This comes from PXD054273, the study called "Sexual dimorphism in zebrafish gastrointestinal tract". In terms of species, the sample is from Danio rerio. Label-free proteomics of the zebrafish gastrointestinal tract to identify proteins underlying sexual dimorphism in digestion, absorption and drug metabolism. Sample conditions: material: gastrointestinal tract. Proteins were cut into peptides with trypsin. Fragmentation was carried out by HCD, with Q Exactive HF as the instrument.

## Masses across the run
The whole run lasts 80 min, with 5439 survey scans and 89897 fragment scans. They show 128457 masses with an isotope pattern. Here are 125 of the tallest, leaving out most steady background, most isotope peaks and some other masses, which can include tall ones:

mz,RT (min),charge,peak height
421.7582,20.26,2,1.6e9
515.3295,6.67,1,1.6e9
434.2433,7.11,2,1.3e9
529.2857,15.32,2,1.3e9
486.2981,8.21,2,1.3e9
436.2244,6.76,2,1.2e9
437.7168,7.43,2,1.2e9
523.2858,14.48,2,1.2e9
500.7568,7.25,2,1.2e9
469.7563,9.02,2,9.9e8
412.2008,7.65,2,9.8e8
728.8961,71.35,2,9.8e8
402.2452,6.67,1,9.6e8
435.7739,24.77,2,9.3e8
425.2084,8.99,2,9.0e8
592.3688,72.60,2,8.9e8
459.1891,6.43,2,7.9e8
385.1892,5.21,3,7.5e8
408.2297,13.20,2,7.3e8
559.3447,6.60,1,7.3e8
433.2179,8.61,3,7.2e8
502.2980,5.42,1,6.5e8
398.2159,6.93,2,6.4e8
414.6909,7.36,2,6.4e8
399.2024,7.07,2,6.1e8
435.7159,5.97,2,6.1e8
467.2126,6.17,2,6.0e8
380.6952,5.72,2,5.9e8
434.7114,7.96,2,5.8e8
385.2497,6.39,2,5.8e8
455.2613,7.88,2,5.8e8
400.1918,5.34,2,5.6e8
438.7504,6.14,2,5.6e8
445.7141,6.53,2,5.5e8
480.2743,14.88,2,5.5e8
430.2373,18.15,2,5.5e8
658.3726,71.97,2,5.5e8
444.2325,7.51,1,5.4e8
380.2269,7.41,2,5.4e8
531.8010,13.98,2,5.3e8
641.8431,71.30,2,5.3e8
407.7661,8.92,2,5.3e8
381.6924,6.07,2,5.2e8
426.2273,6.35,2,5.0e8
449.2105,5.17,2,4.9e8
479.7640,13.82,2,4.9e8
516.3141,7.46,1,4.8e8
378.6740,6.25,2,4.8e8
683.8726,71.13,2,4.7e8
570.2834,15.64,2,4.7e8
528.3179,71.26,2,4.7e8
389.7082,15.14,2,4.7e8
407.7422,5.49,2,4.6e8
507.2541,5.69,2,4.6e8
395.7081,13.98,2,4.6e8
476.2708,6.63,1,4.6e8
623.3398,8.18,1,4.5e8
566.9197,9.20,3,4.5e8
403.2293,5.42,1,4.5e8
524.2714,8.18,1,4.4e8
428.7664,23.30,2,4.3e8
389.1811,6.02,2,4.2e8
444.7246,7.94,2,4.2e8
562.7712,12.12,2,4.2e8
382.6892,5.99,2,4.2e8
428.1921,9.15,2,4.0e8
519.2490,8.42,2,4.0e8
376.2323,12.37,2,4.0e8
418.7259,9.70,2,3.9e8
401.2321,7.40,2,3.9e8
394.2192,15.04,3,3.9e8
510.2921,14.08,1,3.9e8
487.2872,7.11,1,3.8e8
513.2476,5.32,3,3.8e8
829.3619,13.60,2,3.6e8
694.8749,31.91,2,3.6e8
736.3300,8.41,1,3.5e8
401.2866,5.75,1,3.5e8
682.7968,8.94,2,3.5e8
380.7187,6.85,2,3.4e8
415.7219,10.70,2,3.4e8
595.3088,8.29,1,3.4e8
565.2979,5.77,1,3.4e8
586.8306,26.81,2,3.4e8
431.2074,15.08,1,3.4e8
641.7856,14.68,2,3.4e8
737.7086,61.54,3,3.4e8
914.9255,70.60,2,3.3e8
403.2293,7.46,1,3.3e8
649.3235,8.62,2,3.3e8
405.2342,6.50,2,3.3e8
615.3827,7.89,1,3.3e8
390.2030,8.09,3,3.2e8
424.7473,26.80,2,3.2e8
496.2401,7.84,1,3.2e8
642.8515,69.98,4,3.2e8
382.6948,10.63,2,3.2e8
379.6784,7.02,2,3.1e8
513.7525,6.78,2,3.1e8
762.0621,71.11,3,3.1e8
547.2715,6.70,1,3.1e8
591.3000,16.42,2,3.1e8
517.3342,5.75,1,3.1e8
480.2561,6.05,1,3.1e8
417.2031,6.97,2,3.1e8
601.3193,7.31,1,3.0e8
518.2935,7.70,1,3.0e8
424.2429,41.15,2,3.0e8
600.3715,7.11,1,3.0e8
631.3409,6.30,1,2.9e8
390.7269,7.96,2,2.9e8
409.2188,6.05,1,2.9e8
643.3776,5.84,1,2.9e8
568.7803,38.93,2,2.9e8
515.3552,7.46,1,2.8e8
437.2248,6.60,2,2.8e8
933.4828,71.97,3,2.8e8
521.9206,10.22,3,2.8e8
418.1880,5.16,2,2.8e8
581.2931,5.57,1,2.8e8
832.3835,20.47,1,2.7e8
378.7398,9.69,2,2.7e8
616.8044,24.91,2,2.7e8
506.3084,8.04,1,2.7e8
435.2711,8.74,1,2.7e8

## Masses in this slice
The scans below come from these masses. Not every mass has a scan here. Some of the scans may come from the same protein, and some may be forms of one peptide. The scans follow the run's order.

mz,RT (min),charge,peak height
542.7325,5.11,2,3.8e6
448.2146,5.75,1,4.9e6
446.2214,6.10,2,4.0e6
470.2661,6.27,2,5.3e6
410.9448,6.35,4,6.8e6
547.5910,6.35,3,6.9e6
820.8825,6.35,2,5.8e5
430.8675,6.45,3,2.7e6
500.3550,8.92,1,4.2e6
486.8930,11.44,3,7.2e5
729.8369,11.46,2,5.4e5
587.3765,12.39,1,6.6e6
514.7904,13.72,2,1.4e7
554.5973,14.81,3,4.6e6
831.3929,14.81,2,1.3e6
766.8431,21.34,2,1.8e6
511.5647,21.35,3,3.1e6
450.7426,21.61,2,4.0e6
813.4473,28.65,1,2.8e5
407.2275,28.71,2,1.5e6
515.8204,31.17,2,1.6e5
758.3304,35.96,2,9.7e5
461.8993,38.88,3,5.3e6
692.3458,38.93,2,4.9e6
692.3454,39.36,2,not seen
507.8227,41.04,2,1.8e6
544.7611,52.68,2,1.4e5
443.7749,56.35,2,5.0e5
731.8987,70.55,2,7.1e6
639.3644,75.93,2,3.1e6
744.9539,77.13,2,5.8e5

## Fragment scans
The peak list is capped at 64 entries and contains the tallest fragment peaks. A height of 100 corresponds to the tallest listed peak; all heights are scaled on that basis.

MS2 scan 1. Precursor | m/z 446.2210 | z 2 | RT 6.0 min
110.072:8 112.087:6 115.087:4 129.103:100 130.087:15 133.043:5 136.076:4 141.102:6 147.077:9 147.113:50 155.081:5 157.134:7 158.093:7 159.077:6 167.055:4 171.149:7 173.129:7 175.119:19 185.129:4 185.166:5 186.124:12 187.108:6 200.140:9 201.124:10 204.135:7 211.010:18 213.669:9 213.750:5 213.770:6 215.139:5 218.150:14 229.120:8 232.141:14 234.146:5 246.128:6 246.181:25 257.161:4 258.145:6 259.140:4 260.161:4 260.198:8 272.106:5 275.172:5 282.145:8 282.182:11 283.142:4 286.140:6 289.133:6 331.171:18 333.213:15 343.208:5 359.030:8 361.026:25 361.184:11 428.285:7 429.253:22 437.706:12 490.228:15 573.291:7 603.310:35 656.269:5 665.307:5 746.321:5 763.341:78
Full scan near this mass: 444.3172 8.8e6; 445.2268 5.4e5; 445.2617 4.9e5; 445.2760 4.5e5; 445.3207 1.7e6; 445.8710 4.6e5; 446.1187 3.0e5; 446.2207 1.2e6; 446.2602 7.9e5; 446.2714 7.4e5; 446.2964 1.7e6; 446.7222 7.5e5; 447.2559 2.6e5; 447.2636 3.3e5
Explained peaks: y(1) = 175.119; y(2) = 232.141; y(3) = 361.184; y(4) = 490.228; y(5) = 603.310; y(6) = 763.341; b(2) = 289.133; y(1)-17 = 158.093; y(6)-17 = 746.321; b(2)-17 = 272.106; precursor-17(2+) = 437.706; imm. R-17 = 112.087; imm. C(cam) = 133.043
Peptide candidates:
1. KC(cam)LEEGR	high, 99%
From: NADH dehydrogenase [ubiquinone] 1 alpha subcomplex subunit 8 (ndufa8, Q6PC22)

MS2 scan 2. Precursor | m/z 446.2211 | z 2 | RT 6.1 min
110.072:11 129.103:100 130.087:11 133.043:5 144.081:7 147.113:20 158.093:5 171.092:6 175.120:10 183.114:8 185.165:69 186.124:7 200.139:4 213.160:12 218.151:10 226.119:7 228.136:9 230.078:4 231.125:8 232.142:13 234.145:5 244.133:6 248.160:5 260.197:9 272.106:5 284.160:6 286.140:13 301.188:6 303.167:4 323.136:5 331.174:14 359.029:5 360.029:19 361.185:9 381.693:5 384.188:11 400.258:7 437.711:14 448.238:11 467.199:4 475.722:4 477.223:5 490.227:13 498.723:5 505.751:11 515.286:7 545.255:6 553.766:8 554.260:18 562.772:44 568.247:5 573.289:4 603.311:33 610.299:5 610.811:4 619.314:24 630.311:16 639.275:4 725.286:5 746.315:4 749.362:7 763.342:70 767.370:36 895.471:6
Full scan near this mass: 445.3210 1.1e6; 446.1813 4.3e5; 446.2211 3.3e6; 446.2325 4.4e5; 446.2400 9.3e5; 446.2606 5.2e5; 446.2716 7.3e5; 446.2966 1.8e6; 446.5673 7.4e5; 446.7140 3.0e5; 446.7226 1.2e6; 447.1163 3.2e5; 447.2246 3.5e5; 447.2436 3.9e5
The same precursor as scan 1 and at about the same time. Recurring here: scan 1's y(1), y(2), y(3), y(4), y(5) and y(6).
Explained peaks: y(1) = 175.120; y(2) = 232.142; y(3) = 361.185; y(4) = 490.227; y(5) = 603.311; y(6) = 763.342; y(1)-17 = 158.093; y(6)-17 = 746.315; b(2)-17 = 272.106; precursor-17(2+) = 437.711; imm. C(cam) = 133.043
Peptide candidates:
1. KC(cam)LEEGR	high, 99%
From: NADH dehydrogenase [ubiquinone] 1 alpha subcomplex subunit 8 (ndufa8, Q6PC22)

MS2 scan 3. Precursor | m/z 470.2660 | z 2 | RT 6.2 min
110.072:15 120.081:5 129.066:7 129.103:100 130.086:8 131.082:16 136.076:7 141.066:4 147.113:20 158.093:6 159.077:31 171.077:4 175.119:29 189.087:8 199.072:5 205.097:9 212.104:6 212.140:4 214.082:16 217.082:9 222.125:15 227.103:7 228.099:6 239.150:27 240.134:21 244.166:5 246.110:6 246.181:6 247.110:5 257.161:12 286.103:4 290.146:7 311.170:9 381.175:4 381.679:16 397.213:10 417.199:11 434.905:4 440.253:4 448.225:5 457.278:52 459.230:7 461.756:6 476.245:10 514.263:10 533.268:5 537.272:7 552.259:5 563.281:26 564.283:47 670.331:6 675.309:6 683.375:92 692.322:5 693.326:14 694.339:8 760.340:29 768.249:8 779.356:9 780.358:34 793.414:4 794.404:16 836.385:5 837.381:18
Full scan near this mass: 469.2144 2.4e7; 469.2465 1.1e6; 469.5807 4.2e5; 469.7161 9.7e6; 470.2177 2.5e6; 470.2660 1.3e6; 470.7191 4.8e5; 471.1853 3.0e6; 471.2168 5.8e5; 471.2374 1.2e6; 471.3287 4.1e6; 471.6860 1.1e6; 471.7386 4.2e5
Explained peaks: y(1) = 147.113; y(2) = 246.181; y(4) = 457.278; y(6) = 683.375; b(2) = 257.161; b(7) = 793.414; b(7)(2+) = 397.213; y(1)-18 = 129.103; y(1)-17 = 130.086; y(4)-17 = 440.253; y(7)-17 = 794.404; b(2)-18 = 239.150; b(2)-17 = 240.134; b(5)-17 = 563.281; precursor-17(2+) = 461.756; internal PNV = 311.170
Peptide candidates:
1. KQPEPNVK	fairly high, 95%
From: Hepatocyte growth factor-regulated tyrosine kinase substrate (hgs, A0A8M2BBJ6)
Another precursor seems to contribute: TGSESSVDR [z=2] - b(2) = 159.077; y(1) = 175.119; b(3) = 246.110; y(2) = 290.146; y(4) = 476.245; y(6) = 692.322; y(7) = 779.356

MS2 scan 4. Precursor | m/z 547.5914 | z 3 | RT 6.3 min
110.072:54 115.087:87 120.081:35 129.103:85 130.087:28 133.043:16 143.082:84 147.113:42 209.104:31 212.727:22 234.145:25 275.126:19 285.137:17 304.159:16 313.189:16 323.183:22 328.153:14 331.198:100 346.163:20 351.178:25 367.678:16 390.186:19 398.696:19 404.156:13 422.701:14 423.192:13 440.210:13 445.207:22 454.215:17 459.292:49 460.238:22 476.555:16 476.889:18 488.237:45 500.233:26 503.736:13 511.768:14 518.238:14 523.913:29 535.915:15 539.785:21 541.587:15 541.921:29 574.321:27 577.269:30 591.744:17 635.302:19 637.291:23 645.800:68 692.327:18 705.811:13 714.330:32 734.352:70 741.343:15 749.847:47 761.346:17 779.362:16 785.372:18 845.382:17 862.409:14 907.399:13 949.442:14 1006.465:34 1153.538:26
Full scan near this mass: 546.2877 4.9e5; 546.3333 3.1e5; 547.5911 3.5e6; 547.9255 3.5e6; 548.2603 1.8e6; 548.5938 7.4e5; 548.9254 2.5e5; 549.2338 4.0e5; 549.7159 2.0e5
Explained peaks: y(1) = 147.113; y(2) = 234.145; y(3) = 331.198; y(4) = 459.292; y(5) = 574.321; y(6) = 734.352; y(6)(2+) = 367.678; y(7) = 862.409; y(8) = 949.442; y(9) = 1006.465; y(9)(2+) = 503.736; y(10) = 1153.538; y(10)(2+) = 577.269; y(11)(2+) = 645.800; y(12)(2+) = 714.330; y(12)(3+) = 476.555; y(13)(2+) = 749.847; y(13)(3+) = 500.233; y(14)(2+) = 785.372; y(14)(3+) = 523.913; b(2) = 143.082; b(4) = 351.178; b(5) = 488.237; b(6) = 635.302; b(7) = 692.327; b(8) = 779.362; b(8)(2+) = 390.186; b(9)(2+) = 454.215; b(11)(2+) = 591.744; y(1)-18 = 129.103; y(1)-17 = 130.087; y(3)-18 = 313.189; y(7)-17 = 845.382; y(7)-18(2+) = 422.701; y(7)-17(2+) = 423.192; y(11)-17(2+) = 637.291; y(12)-17(2+) = 705.811; b(8)-18 = 761.346; b(9)-18(2+) = 445.207; a(2) = 115.087; a(4) = 323.183; precursor-18(3+) = 541.587; precursor-17(3+) = 541.921; internal AH = 209.104; internal HH = 275.126; internal HF = 285.137; internal AHH = 346.163; imm. H = 110.072; imm. F = 120.081; imm. C(cam) = 133.043; y(12)(3+) isotope = 476.889
Peptide candidates:
1. AAAHHFGSQC(cam)DKPSK	high, 99%
From: NADH dehydrogenase [ubiquinone] 1 alpha subcomplex subunit 8 (ndufa8, Q6PC22)

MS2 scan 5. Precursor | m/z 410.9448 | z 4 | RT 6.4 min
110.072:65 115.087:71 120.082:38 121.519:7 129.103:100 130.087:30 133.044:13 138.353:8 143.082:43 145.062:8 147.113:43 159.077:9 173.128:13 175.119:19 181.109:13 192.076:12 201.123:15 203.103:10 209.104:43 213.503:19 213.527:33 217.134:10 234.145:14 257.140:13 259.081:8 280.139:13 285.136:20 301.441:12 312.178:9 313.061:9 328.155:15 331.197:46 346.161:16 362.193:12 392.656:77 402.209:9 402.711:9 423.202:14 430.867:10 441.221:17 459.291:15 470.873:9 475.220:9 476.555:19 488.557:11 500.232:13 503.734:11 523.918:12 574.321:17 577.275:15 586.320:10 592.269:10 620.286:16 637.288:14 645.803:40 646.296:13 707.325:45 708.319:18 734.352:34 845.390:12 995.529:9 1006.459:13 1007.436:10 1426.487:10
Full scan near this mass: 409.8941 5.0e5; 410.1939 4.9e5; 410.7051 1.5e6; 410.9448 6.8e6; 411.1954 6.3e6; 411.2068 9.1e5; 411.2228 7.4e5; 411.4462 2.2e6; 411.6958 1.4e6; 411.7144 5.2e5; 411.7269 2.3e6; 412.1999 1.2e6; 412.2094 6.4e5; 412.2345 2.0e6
The same neutral mass as scan 4, in a different charge state and at about the same time. Recurring here: that scan's y(6), y(9), y(9)(2+), y(10)(2+), y(11)(2+), y(12)(3+), y(13)(3+) and y(14)(3+).
Explained peaks: y(1) = 147.113; y(2) = 234.145; y(3) = 331.197; y(4) = 459.291; y(5) = 574.321; y(6) = 734.352; y(8)(2+) = 475.220; y(9) = 1006.459; y(9)(2+) = 503.734; y(10)(2+) = 577.275; y(11)(2+) = 645.803; y(11)(3+) = 430.867; y(12)(3+) = 476.555; y(13)(3+) = 500.232; y(14)(3+) = 523.918; b(2) = 143.082; y(1)-18 = 129.103; y(1)-17 = 130.087; y(7)-17 = 845.390; y(7)-17(2+) = 423.202; y(11)-17(2+) = 637.288; a(2) = 115.087; internal GS = 145.062; internal AH-28 = 181.109; internal AH = 209.104; internal HF-28 = 257.140; internal AAH = 280.139; internal HF = 285.136; internal AHH = 346.161; imm. H = 110.072; imm. F = 120.082; imm. C(cam) = 133.044
Peptide candidates:
1. AAAHHFGSQC(cam)DKPSK	high, 99%
From: NADH dehydrogenase [ubiquinone] 1 alpha subcomplex subunit 8 (ndufa8, Q6PC22)

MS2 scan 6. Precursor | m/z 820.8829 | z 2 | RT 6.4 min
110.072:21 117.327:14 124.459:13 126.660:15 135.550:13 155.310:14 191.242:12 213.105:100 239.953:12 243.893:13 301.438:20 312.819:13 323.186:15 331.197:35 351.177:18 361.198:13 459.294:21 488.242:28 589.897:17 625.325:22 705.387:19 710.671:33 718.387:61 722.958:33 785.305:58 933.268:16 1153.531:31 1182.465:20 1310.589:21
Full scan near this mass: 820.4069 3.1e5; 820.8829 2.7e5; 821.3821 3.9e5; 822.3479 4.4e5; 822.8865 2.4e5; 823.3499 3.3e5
The same neutral mass as scan 4, in a different charge state and at about the same time. Shared peaks include scan 4's b(4), b(5), y(3), y(4) and y(10).
Explained peaks: y(3) = 331.197; y(4) = 459.294; y(10) = 1153.531; b(4) = 351.177; b(5) = 488.242; b(11) = 1182.465; b(12) = 1310.589; imm. H = 110.072
Peptide candidates:
1. AAAHHFGSQC(cam)DKPSK	fairly high, 90%
From: NADH dehydrogenase [ubiquinone] 1 alpha subcomplex subunit 8 (ndufa8, Q6PC22)

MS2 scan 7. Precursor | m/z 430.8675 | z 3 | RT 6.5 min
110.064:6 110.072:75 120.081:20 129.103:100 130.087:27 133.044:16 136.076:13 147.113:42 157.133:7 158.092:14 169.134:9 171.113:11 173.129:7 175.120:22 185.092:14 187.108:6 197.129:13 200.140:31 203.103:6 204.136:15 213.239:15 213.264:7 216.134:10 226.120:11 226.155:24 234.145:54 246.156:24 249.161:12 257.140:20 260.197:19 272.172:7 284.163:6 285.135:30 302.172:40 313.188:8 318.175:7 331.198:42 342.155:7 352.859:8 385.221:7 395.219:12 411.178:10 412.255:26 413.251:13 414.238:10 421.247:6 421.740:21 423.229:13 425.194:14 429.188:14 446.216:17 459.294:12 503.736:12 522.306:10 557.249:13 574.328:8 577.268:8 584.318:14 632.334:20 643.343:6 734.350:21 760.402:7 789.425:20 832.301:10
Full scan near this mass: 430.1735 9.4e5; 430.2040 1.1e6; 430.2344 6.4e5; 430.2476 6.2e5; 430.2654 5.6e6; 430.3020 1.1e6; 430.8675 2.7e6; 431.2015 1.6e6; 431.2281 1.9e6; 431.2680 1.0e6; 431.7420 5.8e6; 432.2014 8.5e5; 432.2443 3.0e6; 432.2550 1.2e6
Compared with scan 5, the neutral mass is about 350.17 Da lighter. The peaks in common include that scan's y(1), y(2), y(3), y(4), y(6), y(9)(2+) and y(10)(2+).
Explained peaks: y(1) = 147.113; y(2) = 234.145; y(3) = 331.198; y(4) = 459.294; y(6) = 734.350; y(9)(2+) = 503.736; y(10)(2+) = 577.268; b(2) = 285.135; b(3) = 342.155; b(4) = 429.188; b(5) = 557.249; b(7) = 832.301; y(1)-18 = 129.103; y(1)-17 = 130.087; y(2)-18 = 216.134; y(3)-18 = 313.188; b(4)-18 = 411.178; a(2) = 257.140; precursor-17(3+) = 425.194; internal PS = 185.092; internal KP = 226.155; imm. H = 110.072; imm. F = 120.081; imm. C(cam) = 133.044
Peptide candidates:
1. HFGSQC(cam)DKPSK	high, 99%
From: NADH dehydrogenase [ubiquinone] 1 alpha subcomplex subunit 8 (ndufa8, Q6PC22)

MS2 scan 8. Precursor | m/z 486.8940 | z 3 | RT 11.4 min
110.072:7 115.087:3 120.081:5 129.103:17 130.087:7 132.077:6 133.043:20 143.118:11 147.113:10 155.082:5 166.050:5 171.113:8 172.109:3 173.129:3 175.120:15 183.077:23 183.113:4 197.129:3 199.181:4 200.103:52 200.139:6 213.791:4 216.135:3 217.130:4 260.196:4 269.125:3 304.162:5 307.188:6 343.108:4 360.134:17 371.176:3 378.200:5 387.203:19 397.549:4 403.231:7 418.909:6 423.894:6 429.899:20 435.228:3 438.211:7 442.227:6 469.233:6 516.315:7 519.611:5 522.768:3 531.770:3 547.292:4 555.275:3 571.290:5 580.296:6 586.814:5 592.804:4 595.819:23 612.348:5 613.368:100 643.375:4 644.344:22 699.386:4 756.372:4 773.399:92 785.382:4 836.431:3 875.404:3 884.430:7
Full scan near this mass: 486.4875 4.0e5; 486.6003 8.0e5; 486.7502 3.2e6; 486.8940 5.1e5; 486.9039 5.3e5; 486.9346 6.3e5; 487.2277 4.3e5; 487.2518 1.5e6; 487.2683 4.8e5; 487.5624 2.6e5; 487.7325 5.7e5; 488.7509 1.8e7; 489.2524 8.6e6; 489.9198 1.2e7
Explained peaks: y(1) = 147.113; y(7) = 785.382; y(11)(2+) = 592.804; y(1)-18 = 129.103; y(1)-17 = 130.087; y(2)-18 = 216.135; y(10)-18(2+) = 555.275; imm. H = 110.072; imm. C(cam) = 133.043
Peptide candidates:
1. NC(cam)GQTIHDEVASK	fairly high, 90%
From: Hepatocyte growth factor-regulated tyrosine kinase substrate (hgs, A0A8M2BBJ6)

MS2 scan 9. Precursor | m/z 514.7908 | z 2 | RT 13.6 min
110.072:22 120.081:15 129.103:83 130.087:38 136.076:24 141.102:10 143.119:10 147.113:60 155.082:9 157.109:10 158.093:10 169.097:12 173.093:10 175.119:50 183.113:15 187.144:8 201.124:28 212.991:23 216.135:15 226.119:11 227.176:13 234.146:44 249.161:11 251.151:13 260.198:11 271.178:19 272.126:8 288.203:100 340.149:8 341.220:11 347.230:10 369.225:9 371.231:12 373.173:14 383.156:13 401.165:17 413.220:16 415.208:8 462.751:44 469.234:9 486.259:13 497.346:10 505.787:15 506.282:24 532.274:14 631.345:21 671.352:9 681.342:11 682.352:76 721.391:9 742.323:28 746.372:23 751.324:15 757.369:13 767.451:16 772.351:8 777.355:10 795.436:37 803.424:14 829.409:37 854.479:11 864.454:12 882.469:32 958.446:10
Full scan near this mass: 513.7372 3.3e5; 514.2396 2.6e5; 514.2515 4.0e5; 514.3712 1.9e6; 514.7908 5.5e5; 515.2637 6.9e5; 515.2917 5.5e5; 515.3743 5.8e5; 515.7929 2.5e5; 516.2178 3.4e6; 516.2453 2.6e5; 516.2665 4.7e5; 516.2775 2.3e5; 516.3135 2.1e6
Explained peaks: y(1) = 147.113; y(2) = 234.146; y(3) = 347.230; b(6) = 682.352; b(7) = 795.436; b(8) = 882.469; y(1)-18 = 129.103; y(1)-17 = 130.087; y(2)-18 = 216.135; b(8)-18 = 864.454; a(8) = 854.479; precursor-18(2+) = 505.787; precursor-17(2+) = 506.282
Peptide candidates:
1. RPELGELSK	fairly high, 90%
From: NADH dehydrogenase [ubiquinone] 1 alpha subcomplex subunit 8 (ndufa8, Q6PC22)

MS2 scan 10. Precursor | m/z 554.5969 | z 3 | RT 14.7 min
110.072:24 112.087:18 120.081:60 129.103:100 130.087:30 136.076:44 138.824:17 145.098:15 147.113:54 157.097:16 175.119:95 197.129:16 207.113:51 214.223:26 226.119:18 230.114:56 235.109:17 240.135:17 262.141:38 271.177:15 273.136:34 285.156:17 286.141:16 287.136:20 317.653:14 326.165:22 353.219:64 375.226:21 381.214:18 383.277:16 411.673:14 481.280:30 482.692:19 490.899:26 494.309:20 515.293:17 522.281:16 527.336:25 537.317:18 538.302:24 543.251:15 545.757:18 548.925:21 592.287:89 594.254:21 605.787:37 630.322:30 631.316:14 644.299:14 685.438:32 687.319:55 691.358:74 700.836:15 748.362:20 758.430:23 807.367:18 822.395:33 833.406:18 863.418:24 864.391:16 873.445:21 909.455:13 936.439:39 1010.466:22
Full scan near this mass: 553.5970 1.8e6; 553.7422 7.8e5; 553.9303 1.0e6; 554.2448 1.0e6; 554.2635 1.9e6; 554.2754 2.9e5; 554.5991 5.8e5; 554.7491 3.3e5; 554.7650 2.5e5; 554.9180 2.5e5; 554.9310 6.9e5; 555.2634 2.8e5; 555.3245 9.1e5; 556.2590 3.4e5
Explained peaks: y(1) = 147.113; y(2) = 262.141; y(3) = 375.226; y(6) = 748.362; y(8) = 1010.466; b(4) = 522.281; b(5)(2+) = 326.165; b(9)(2+) = 594.254; y(1)-18 = 129.103; y(1)-17 = 130.087; b(2)-17 = 240.135; b(5)-17(2+) = 317.653; imm. H = 110.072; imm. F = 120.081
Peptide candidates:
1. KQQHEFDNC(cam)VLDK as its M+1 isotope	high, 99%
From: NADH dehydrogenase [ubiquinone] 1 alpha subcomplex subunit 8 (ndufa8, Q6PC22)

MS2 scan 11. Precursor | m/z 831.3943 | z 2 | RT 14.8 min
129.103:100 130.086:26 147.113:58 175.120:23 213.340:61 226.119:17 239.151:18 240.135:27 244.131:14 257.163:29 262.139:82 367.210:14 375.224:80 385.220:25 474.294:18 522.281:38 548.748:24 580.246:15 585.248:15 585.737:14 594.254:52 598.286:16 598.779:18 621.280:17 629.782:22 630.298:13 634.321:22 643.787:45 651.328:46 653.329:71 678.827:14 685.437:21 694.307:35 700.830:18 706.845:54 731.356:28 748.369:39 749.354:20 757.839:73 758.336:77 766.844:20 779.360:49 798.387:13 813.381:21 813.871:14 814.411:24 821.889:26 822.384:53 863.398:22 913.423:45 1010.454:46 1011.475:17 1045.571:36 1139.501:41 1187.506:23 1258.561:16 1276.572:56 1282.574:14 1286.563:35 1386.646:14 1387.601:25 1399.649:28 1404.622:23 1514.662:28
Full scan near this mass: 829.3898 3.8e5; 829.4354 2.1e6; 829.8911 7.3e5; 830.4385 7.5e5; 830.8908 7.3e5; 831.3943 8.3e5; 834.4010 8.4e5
Explained peaks: y(1) = 147.113; y(2) = 262.139; y(3) = 375.224; y(4) = 474.294; y(5) = 634.321; y(6) = 748.369; y(7) = 863.398; y(8) = 1010.454; y(9) = 1139.501; y(10) = 1276.572; y(11) = 1404.622; y(12)(2+) = 766.844; b(2) = 257.163; b(3) = 385.220; b(4) = 522.281; b(5) = 651.328; b(6) = 798.387; b(7) = 913.423; b(9) = 1187.506; b(9)(2+) = 594.254; b(10) = 1286.563; b(10)(2+) = 643.787; b(11) = 1399.649; b(12) = 1514.662; b(12)(2+) = 757.839; y(1)-18 = 129.103; y(1)-17 = 130.086; y(2)-18 = 244.131; y(10)-18 = 1258.561; y(10)-18(2+) = 629.782; y(11)-17 = 1387.601; y(11)-17(2+) = 694.307; y(12)-17(2+) = 758.336; b(2)-18 = 239.151; b(2)-17 = 240.135; b(3)-18 = 367.210; b(9)-18(2+) = 585.248; b(9)-17(2+) = 585.737; precursor-18(2+) = 821.889; precursor-17(2+) = 822.384
Peptide candidates:
1. KQQHEFDNC(cam)VLDK as its M+1 isotope	high, 99%
From: NADH dehydrogenase [ubiquinone] 1 alpha subcomplex subunit 8 (ndufa8, Q6PC22)

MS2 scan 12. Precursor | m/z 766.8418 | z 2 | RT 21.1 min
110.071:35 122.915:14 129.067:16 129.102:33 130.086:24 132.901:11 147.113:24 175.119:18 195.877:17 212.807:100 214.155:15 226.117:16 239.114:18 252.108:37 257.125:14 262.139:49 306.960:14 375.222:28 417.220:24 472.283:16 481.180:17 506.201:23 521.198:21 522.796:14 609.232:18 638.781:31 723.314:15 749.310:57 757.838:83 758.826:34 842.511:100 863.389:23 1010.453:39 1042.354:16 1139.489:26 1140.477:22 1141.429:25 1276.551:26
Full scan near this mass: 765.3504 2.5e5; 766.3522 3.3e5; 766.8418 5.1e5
Explained peaks: y(1) = 147.113; y(2) = 262.139; y(3) = 375.222; y(7) = 863.389; y(8) = 1010.453; y(9) = 1139.489; y(10) = 1276.551; y(10)(2+) = 638.781; b(2) = 257.125; y(1)-18 = 129.102; y(1)-17 = 130.086; b(2)-18 = 239.114; b(4)-17 = 506.201; b(8)-17 = 1042.354; b(8)-18(2+) = 521.198; b(9)-17 = 1141.429; precursor-18(2+) = 757.838; imm. H = 110.071
Peptide candidates:
1. QQHEFDNC(cam)VLDK	high, 99%
From: NADH dehydrogenase [ubiquinone] 1 alpha subcomplex subunit 8 (ndufa8, Q6PC22)

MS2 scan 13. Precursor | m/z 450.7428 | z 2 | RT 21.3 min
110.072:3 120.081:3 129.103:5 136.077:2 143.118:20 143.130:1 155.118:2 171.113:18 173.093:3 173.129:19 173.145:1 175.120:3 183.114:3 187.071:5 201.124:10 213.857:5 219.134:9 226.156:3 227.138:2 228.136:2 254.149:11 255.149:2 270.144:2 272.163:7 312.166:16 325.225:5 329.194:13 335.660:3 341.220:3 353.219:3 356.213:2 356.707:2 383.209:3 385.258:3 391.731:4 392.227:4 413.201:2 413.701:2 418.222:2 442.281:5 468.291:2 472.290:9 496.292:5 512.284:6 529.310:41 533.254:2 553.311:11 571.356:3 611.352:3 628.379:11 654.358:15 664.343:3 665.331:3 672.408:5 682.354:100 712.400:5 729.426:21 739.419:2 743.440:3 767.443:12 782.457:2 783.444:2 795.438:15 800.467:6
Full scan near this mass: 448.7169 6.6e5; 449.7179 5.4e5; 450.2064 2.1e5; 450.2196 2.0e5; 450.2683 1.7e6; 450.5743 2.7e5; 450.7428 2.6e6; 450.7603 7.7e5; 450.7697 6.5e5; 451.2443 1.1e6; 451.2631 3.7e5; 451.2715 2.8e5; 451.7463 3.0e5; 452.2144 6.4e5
Relative to scan 9, the neutral mass is about 128.10 Da lighter. Recurring here: that scan's b(6) and b(7). Shifted by that mass: that scan's y(3) to 219.134 (y(2) here).
Explained peaks: y(2) = 219.134; b(3) = 383.209; b(4) = 496.292; b(5) = 553.311; b(6) = 682.354; b(7) = 795.438; y(2)-18 = 201.124; b(6)-18 = 664.343; b(6)-17 = 665.331; a(4) = 468.291; a(6) = 654.358; a(7) = 767.443
Peptide candidates:
1. RPELGELS	fairly high, 95%
From: NADH dehydrogenase [ubiquinone] 1 alpha subcomplex subunit 8 (ndufa8, Q6PC22)

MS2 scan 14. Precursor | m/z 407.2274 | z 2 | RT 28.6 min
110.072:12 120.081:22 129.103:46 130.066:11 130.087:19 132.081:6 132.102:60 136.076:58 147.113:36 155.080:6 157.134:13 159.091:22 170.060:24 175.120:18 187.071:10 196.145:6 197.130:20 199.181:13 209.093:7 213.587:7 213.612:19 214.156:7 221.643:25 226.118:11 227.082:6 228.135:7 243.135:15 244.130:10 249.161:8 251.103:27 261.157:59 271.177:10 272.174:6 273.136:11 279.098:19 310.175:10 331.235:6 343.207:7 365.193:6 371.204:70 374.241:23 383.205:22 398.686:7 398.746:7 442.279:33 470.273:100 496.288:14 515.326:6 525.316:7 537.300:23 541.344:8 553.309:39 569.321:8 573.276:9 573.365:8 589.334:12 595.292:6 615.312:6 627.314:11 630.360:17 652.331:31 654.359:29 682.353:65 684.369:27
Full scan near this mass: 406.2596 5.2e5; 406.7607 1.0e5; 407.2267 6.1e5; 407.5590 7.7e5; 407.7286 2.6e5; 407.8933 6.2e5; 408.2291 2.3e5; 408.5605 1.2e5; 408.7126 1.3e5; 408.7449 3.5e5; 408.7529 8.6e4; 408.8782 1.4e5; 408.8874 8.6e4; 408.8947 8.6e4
Compared with scan 13, the neutral mass is about 87.03 Da lighter. The peaks in common include scan 13's b(3), b(4), b(5) and b(6). Shifted by that mass: scan 13's y(2) to 132.102 (y(1) here).
Explained peaks: y(1) = 132.102; b(3) = 383.205; b(4) = 496.288; b(5) = 553.309; b(6) = 682.353; y(2)-18 = 243.135; b(3)-18 = 365.193; a(5) = 525.316; a(6) = 654.359
Peptide candidates:
1. RPELGEL	fairly high, 90%
From: NADH dehydrogenase [ubiquinone] 1 alpha subcomplex subunit 8 (ndufa8, Q6PC22)

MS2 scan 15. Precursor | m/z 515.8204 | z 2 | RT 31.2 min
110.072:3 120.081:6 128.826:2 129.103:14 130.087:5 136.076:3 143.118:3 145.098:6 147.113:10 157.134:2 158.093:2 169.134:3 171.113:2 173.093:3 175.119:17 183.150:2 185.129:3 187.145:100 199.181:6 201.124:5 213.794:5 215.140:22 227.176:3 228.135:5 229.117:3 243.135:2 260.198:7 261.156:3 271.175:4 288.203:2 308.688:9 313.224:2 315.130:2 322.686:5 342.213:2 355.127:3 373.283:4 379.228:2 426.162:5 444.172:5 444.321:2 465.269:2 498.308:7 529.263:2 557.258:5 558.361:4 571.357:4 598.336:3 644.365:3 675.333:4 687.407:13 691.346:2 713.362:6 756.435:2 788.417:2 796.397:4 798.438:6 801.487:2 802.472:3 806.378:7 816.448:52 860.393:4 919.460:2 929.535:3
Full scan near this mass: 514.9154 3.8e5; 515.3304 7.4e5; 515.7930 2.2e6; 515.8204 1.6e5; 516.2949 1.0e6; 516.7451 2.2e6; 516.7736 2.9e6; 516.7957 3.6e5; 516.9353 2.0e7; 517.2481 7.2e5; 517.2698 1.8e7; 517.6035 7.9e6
Explained peaks: y(1) = 147.113; y(2) = 260.198; y(3) = 373.283; y(4) = 444.321; y(7) = 801.487; y(1)-18 = 129.103; y(1)-17 = 130.087; y(6)-17 = 687.407
Peptide candidates:
1. KTPLM(ox)AILK	fairly high, 90%
From: Inactive all-trans-retinol 13,14-reductase-like (si:ch1073-13h15.3, A0AC58GWQ9)

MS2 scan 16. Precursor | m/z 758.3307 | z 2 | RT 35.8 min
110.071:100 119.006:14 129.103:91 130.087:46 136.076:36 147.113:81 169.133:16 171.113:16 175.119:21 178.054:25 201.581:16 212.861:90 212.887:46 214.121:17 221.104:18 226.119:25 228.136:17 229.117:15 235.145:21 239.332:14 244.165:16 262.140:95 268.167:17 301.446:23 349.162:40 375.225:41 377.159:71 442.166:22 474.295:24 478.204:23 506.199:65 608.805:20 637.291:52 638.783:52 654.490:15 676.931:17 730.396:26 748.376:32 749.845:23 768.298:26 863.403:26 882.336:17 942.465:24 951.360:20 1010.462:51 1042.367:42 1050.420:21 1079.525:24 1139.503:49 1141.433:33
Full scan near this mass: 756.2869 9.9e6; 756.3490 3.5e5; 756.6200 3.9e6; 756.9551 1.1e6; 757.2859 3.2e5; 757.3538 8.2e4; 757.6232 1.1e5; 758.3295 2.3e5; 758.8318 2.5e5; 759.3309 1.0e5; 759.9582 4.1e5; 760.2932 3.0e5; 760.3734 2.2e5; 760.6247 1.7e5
Relative to scan 12, this peptide measures about 17.02 Da lighter. The peaks in common include scan 12's y(1), y(2), y(3), y(7), y(8), y(9) and y(10)(2+).
Explained peaks: y(1) = 147.113; y(2) = 262.140; y(3) = 375.225; y(4) = 474.295; y(6) = 748.376; y(7) = 863.403; y(8) = 1010.462; y(9) = 1139.503; y(10)(2+) = 638.783; b(3) = 377.159; b(4) = 506.199; b(6) = 768.298; b(7) = 882.336; b(8) = 1042.367; b(9) = 1141.433; y(1)-18 = 129.103; y(1)-17 = 130.087; a(3) = 349.162; a(4) = 478.204; internal LD = 229.117; imm. H = 110.071
Peptide candidates:
1. (pyro)-QQHEFDNC(cam)VLDK	high, 99%
From: NADH dehydrogenase [ubiquinone] 1 alpha subcomplex subunit 8 (ndufa8, Q6PC22)

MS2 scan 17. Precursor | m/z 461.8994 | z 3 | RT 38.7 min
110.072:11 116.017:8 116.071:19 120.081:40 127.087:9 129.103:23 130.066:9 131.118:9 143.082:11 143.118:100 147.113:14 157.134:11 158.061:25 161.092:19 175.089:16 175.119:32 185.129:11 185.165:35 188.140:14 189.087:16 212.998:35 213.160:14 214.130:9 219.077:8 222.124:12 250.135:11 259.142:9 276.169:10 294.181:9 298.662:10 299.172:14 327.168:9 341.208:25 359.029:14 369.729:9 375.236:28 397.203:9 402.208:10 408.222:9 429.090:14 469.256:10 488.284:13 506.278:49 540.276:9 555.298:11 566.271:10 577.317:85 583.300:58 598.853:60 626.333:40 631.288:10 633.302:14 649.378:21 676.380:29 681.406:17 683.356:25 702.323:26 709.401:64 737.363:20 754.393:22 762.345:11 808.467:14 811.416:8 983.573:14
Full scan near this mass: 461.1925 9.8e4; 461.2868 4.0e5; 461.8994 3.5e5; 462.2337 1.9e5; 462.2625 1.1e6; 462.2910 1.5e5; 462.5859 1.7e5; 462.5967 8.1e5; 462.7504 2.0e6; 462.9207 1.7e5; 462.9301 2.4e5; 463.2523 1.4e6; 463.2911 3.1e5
Explained peaks: y(1) = 175.119; y(3) = 469.256; y(4) = 583.300; b(5) = 631.288; b(6) = 702.323; y(4)-17 = 566.271; imm. F = 120.081
Peptide candidates:
1. KVNEC(cam)AVNFFR	fairly high, 90%
From: NADH dehydrogenase [ubiquinone] 1 alpha subcomplex subunit 8 (ndufa8, Q6PC22)

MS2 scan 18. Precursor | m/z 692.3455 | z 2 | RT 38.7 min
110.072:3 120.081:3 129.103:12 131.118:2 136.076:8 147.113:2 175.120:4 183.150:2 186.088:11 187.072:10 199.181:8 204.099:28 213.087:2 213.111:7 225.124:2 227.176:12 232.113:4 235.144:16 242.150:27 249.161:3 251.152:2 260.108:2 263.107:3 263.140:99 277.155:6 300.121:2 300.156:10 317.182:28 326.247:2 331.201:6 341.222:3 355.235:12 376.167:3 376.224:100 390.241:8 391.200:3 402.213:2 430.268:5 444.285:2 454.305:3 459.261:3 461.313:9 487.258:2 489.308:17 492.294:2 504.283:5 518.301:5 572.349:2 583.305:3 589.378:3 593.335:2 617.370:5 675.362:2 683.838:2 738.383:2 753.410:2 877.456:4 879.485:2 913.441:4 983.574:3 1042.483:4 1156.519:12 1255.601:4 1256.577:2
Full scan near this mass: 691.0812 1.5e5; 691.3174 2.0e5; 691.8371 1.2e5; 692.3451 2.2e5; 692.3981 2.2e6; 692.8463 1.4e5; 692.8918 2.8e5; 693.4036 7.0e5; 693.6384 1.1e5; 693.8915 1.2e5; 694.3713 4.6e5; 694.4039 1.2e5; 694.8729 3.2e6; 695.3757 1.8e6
Explained peaks: y(1) = 175.120; y(4) = 583.305; y(6) = 753.410; y(7) = 913.441; y(8) = 1042.483; y(9) = 1156.519; y(10) = 1255.601; precursor-17(2+) = 683.838; imm. F = 120.081
Peptide candidates:
1. KVNEC(cam)AVNFFR	fairly high, 90%
From: NADH dehydrogenase [ubiquinone] 1 alpha subcomplex subunit 8 (ndufa8, Q6PC22)

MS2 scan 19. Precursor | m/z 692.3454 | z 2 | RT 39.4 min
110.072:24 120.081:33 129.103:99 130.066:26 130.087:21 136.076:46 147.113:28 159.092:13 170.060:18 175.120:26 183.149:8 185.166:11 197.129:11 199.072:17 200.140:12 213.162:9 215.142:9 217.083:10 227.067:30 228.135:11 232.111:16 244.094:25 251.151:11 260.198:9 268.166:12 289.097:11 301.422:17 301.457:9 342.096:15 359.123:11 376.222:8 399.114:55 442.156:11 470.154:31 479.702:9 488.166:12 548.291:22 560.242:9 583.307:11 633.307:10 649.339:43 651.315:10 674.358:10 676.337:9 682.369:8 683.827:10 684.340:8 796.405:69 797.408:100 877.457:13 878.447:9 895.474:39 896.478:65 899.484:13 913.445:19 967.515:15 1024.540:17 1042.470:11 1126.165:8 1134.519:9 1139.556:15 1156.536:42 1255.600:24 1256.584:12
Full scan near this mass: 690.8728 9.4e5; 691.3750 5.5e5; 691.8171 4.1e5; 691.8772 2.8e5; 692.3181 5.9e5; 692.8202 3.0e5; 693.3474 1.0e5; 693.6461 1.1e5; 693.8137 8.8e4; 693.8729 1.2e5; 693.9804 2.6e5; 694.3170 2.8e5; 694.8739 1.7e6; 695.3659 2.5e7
Same precursor as scan 18. Recurring here: that scan's y(1), y(4), y(7), y(8), y(9) and y(10).
Explained peaks: y(1) = 175.120; y(4) = 583.307; y(5) = 682.369; y(7) = 913.445; y(8) = 1042.470; y(9) = 1156.536; y(10) = 1255.600; precursor-17(2+) = 683.827; imm. F = 120.081
Peptide candidates:
1. KVNEC(cam)AVNFFR	fairly high, 90%
From: NADH dehydrogenase [ubiquinone] 1 alpha subcomplex subunit 8 (ndufa8, Q6PC22)

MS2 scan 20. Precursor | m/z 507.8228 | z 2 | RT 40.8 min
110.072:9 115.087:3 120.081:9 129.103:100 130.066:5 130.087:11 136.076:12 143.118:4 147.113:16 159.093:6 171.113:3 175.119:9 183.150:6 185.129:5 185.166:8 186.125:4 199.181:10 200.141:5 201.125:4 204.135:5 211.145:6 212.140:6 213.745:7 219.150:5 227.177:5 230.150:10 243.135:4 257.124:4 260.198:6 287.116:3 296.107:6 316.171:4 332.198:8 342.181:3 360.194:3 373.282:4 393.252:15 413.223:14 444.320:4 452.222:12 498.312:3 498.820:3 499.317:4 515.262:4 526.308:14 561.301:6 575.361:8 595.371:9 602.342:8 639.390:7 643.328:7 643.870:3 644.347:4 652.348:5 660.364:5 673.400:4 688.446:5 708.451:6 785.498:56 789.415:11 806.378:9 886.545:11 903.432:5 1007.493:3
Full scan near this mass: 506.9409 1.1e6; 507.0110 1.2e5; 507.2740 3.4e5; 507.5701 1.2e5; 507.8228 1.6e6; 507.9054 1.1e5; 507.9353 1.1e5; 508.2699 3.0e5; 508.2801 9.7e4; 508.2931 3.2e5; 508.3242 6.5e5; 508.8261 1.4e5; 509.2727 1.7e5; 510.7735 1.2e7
Relative to scan 15, the neutral mass is about 16.00 Da lighter. Shared peaks include that scan's y(1), y(2), y(3) and y(4). Shifted by that mass: that scan's y(7) to 785.498.
Explained peaks: y(1) = 147.113; y(2) = 260.198; y(3) = 373.282; y(4) = 444.320; y(5) = 575.361; y(6) = 688.446; y(7) = 785.498; y(7)(2+) = 393.252; y(8) = 886.545; b(2) = 230.150; y(1)-18 = 129.103; y(1)-17 = 130.087; b(2)-18 = 212.140; precursor-18(2+) = 498.820; internal LMA = 316.171; internal PLMA = 413.223; internal PLMAI = 526.308; internal PLMAIL = 639.390; precursor-18(2+) isotope = 499.317
Peptide candidates:
1. KTPLMAILK	high, 99%
From: Inactive all-trans-retinol 13,14-reductase-like (si:ch1073-13h15.3, A0AC58GWQ9)

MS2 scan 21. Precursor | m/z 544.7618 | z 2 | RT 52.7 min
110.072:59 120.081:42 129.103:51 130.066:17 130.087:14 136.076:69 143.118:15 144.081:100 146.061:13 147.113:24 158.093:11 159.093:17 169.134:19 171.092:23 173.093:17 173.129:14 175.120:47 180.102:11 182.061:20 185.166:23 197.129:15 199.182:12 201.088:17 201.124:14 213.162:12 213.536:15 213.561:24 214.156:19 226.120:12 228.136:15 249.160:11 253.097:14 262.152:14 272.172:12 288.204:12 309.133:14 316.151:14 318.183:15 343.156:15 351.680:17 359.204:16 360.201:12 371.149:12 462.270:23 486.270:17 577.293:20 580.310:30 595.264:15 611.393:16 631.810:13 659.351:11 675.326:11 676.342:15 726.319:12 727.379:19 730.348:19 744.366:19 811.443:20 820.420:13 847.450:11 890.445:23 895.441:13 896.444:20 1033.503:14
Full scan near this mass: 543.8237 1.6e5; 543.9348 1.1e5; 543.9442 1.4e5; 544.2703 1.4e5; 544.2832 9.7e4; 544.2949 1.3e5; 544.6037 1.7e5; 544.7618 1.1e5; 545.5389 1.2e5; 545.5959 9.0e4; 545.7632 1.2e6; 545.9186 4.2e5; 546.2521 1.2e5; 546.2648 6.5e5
Explained peaks: y(1) = 175.120; y(2) = 262.152; y(4) = 462.270; y(5) = 577.293; y(1)-17 = 158.093; b(2)-18 = 226.120; imm. H = 110.072
Peptide candidates:
1. KDHMDSISR	medium, 80%
From: Stromal interaction molecule 2 (stim2a, A0ACD6B5U6), if the peptide is right

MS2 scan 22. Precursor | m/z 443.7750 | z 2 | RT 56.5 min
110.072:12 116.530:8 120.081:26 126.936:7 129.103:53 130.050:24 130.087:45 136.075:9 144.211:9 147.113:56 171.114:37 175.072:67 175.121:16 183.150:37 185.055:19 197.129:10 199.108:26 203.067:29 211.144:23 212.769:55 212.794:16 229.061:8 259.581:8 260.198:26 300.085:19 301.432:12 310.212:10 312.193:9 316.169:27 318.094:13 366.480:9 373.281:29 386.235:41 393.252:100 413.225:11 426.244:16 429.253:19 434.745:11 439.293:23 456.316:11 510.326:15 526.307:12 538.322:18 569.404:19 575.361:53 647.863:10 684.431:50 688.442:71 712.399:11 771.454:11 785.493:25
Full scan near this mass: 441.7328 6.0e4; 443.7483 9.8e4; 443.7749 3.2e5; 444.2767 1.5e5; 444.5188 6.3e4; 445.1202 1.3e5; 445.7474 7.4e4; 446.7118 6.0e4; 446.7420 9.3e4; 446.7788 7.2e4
Against scan 20, this peptide measures about 128.10 Da lighter. Shared peaks include that scan's y(1), y(2), y(3), y(5), y(6), y(7) and y(7)(2+).
Explained peaks: y(1) = 147.113; y(2) = 260.198; y(3) = 373.281; y(5) = 575.361; y(6) = 688.442; y(7) = 785.493; y(7)(2+) = 393.252; b(2) = 199.108; b(3) = 312.193; y(1)-18 = 129.103; y(1)-17 = 130.087; a(2) = 171.114; internal LMA = 316.169; internal PLMA = 413.225; internal LMAI = 429.253; internal PLMAI = 526.307
Peptide candidates:
1. TPLMAILK	high, 99%
From: Inactive all-trans-retinol 13,14-reductase-like (si:ch1073-13h15.3, A0AC58GWQ9)

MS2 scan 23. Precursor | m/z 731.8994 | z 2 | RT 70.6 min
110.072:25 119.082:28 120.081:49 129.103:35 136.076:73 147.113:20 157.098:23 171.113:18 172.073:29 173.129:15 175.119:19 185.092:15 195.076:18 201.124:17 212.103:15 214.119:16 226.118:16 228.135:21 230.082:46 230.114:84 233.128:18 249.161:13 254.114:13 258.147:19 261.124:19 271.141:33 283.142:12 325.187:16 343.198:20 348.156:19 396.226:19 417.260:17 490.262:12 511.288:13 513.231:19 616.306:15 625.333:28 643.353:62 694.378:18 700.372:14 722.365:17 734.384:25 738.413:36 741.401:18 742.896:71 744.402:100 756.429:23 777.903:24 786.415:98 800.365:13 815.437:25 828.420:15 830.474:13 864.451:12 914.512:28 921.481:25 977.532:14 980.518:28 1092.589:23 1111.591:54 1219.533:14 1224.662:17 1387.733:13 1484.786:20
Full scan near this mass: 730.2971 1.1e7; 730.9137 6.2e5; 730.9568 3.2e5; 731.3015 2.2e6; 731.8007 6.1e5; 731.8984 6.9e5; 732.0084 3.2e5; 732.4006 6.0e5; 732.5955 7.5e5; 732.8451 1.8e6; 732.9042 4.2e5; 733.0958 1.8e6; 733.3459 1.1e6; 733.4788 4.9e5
Explained peaks: y(1) = 147.113; y(4) = 490.262; y(7) = 830.474; b(2) = 171.113; b(3) = 258.147; y(1)-18 = 129.103; imm. F = 120.081
Peptide candidates:
1. LGSLDFNLLNTQK	fairly high, 90%
From: Dehydrogenase/reductase SDR family member 13a.3 (dhrs13a.3, A0A8M1N3D5)

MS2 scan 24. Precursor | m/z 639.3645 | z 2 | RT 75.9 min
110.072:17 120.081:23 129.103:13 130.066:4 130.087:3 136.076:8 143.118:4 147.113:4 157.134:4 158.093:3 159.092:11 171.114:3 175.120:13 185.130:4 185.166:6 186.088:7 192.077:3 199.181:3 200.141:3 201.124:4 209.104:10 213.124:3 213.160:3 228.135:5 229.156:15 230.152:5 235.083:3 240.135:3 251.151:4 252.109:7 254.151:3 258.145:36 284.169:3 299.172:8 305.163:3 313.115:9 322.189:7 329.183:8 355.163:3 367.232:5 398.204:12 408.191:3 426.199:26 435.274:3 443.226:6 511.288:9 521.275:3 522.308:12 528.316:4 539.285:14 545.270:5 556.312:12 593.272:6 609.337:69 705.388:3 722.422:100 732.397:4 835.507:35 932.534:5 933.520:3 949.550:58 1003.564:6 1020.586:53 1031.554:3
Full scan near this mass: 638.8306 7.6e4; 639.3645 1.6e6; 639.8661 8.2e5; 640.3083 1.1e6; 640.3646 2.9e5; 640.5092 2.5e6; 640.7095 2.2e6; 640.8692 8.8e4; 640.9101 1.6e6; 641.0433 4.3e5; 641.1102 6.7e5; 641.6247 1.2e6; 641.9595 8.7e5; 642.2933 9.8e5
Explained peaks: y(1) = 175.120; y(2) = 322.189; y(3) = 435.274; y(4) = 522.308; y(5) = 609.337; y(6) = 722.422; y(7) = 835.507; y(8) = 949.550; y(9) = 1020.586; b(3) = 258.145; b(4) = 329.183; b(5) = 443.226; b(6) = 556.312; y(1)-17 = 158.093; y(2)-17 = 305.163; y(9)-17 = 1003.564; b(3)-18 = 240.135; b(5)-17 = 426.199; b(6)-17 = 539.285; a(3) = 230.152; a(6) = 528.316; internal GI-28 = 143.118; internal IA-28 = 157.134; internal GI = 171.114; internal IA = 185.130; internal AN = 186.088; internal NL-28 = 200.141; internal IS = 201.124; internal NL = 228.135; internal IAN = 299.172; imm. F = 120.081
Peptide candidates:
1. SGIANLISSIFR	high, 99%
From: Inactive all-trans-retinol 13,14-reductase-like (si:ch1073-13h15.3, A0AC58GWQ9)

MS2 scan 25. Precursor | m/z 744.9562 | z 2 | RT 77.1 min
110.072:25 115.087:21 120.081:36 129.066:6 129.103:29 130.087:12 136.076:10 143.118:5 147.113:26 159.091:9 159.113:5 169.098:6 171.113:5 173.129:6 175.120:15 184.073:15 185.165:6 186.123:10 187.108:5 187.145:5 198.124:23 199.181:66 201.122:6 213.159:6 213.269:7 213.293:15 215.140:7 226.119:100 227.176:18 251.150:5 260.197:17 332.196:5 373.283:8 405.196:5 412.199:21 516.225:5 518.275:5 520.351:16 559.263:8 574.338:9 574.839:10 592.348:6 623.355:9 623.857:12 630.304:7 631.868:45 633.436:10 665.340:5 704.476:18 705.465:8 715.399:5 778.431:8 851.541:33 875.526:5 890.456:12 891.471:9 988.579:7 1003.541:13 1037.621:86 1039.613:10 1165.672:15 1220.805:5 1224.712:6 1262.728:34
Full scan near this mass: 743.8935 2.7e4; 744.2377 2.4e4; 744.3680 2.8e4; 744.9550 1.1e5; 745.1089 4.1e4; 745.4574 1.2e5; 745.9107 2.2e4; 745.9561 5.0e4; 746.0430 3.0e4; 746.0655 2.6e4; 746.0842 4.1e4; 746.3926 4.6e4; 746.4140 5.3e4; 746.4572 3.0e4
Explained peaks: y(1) = 147.113; y(2) = 260.197; y(3) = 373.283; y(4) = 520.351; y(5) = 633.436; y(6) = 704.476; y(7) = 851.541; y(8) = 1037.621; y(9) = 1165.672; y(10) = 1262.728; y(10)(2+) = 631.868; b(2) = 227.176; y(1)-18 = 129.103; y(1)-17 = 130.087; y(10)-17(2+) = 623.355; a(2) = 199.181; internal PQ-28 = 198.124; internal PQ = 226.119; internal FAL = 332.196; internal WFA = 405.196; internal PQW = 412.199; internal WFAL = 518.275; internal PQWFA = 630.304; imm. F = 120.081; imm. W = 159.091; y(10)-17(2+) isotope = 623.857
Peptide candidates:
1. IIPQWFALFLIK	high, 99%
From: Inactive all-trans-retinol 13,14-reductase-like (si:ch1073-13h15.3, A0AC58GWQ9)

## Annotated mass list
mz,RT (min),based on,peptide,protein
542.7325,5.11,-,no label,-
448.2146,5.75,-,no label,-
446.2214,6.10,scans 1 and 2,KC(cam)LEEGR,ndufa8
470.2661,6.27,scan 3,KQPEPNVK,hgs
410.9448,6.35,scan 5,AAAHHFGSQC(cam)DKPSK,ndufa8
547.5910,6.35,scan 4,AAAHHFGSQC(cam)DKPSK,ndufa8
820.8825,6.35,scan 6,AAAHHFGSQC(cam)DKPSK,ndufa8
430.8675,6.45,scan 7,HFGSQC(cam)DKPSK,ndufa8
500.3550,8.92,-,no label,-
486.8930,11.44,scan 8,NC(cam)GQTIHDEVASK,hgs
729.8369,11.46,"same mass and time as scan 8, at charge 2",NC(cam)GQTIHDEVASK,hgs
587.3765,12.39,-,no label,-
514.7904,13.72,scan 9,RPELGELSK,ndufa8
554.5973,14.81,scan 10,KQQHEFDNC(cam)VLDK as its M+1 isotope,ndufa8
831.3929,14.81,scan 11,KQQHEFDNC(cam)VLDK as its M+1 isotope,ndufa8
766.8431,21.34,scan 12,QQHEFDNC(cam)VLDK,ndufa8
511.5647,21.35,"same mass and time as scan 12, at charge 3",QQHEFDNC(cam)VLDK,ndufa8
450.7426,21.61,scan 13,RPELGELS,ndufa8
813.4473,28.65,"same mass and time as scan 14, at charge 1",RPELGEL,ndufa8
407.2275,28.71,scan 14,RPELGEL,ndufa8
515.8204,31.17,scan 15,KTPLM(ox)AILK,"Inactive all-trans-retinol 13,14-reductase-like (A0AC58GWQ9)"
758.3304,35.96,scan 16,(pyro)-QQHEFDNC(cam)VLDK,ndufa8
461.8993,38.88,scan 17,KVNEC(cam)AVNFFR,ndufa8
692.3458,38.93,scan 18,KVNEC(cam)AVNFFR,ndufa8
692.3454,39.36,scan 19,KVNEC(cam)AVNFFR,ndufa8
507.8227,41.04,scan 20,KTPLMAILK,"Inactive all-trans-retinol 13,14-reductase-like (A0AC58GWQ9)"
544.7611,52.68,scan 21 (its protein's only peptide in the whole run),KDHMDSISR (uncertain),"stim2a, if the peptide is right (rests on one peptide)"
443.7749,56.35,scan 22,TPLMAILK,"Inactive all-trans-retinol 13,14-reductase-like (A0AC58GWQ9)"
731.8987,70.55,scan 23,LGSLDFNLLNTQK,dhrs13a.3
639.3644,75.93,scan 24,SGIANLISSIFR,"Inactive all-trans-retinol 13,14-reductase-like (A0AC58GWQ9)"
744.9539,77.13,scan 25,IIPQWFALFLIK,"Inactive all-trans-retinol 13,14-reductase-like (A0AC58GWQ9)"

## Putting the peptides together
- Scans 1, 2, 4, 5, 6, 7, 9, 10, 11, 12, 13, 14, 16, 17, 18 and 19: 9 peptides of NADH dehydrogenase [ubiquinone] 1 alpha subcomplex subunit 8 (ndufa8, Q6PC22). These scans cover residues 27-41, 55-72, 102-114 and 119-127 of its 172 residues.
- Scans 3 and 8: 2 peptides of Hepatocyte growth factor-regulated tyrosine kinase substrate (hgs, A0A8M2BBJ6). These scans cover residues 74-86 and 98-105 of its 773 residues.
- Scans 15, 20, 22, 24 and 25: 4 peptides of Inactive all-trans-retinol 13,14-reductase-like (si:ch1073-13h15.3, A0AC58GWQ9). These scans cover residues 199-231 of its 614 residues.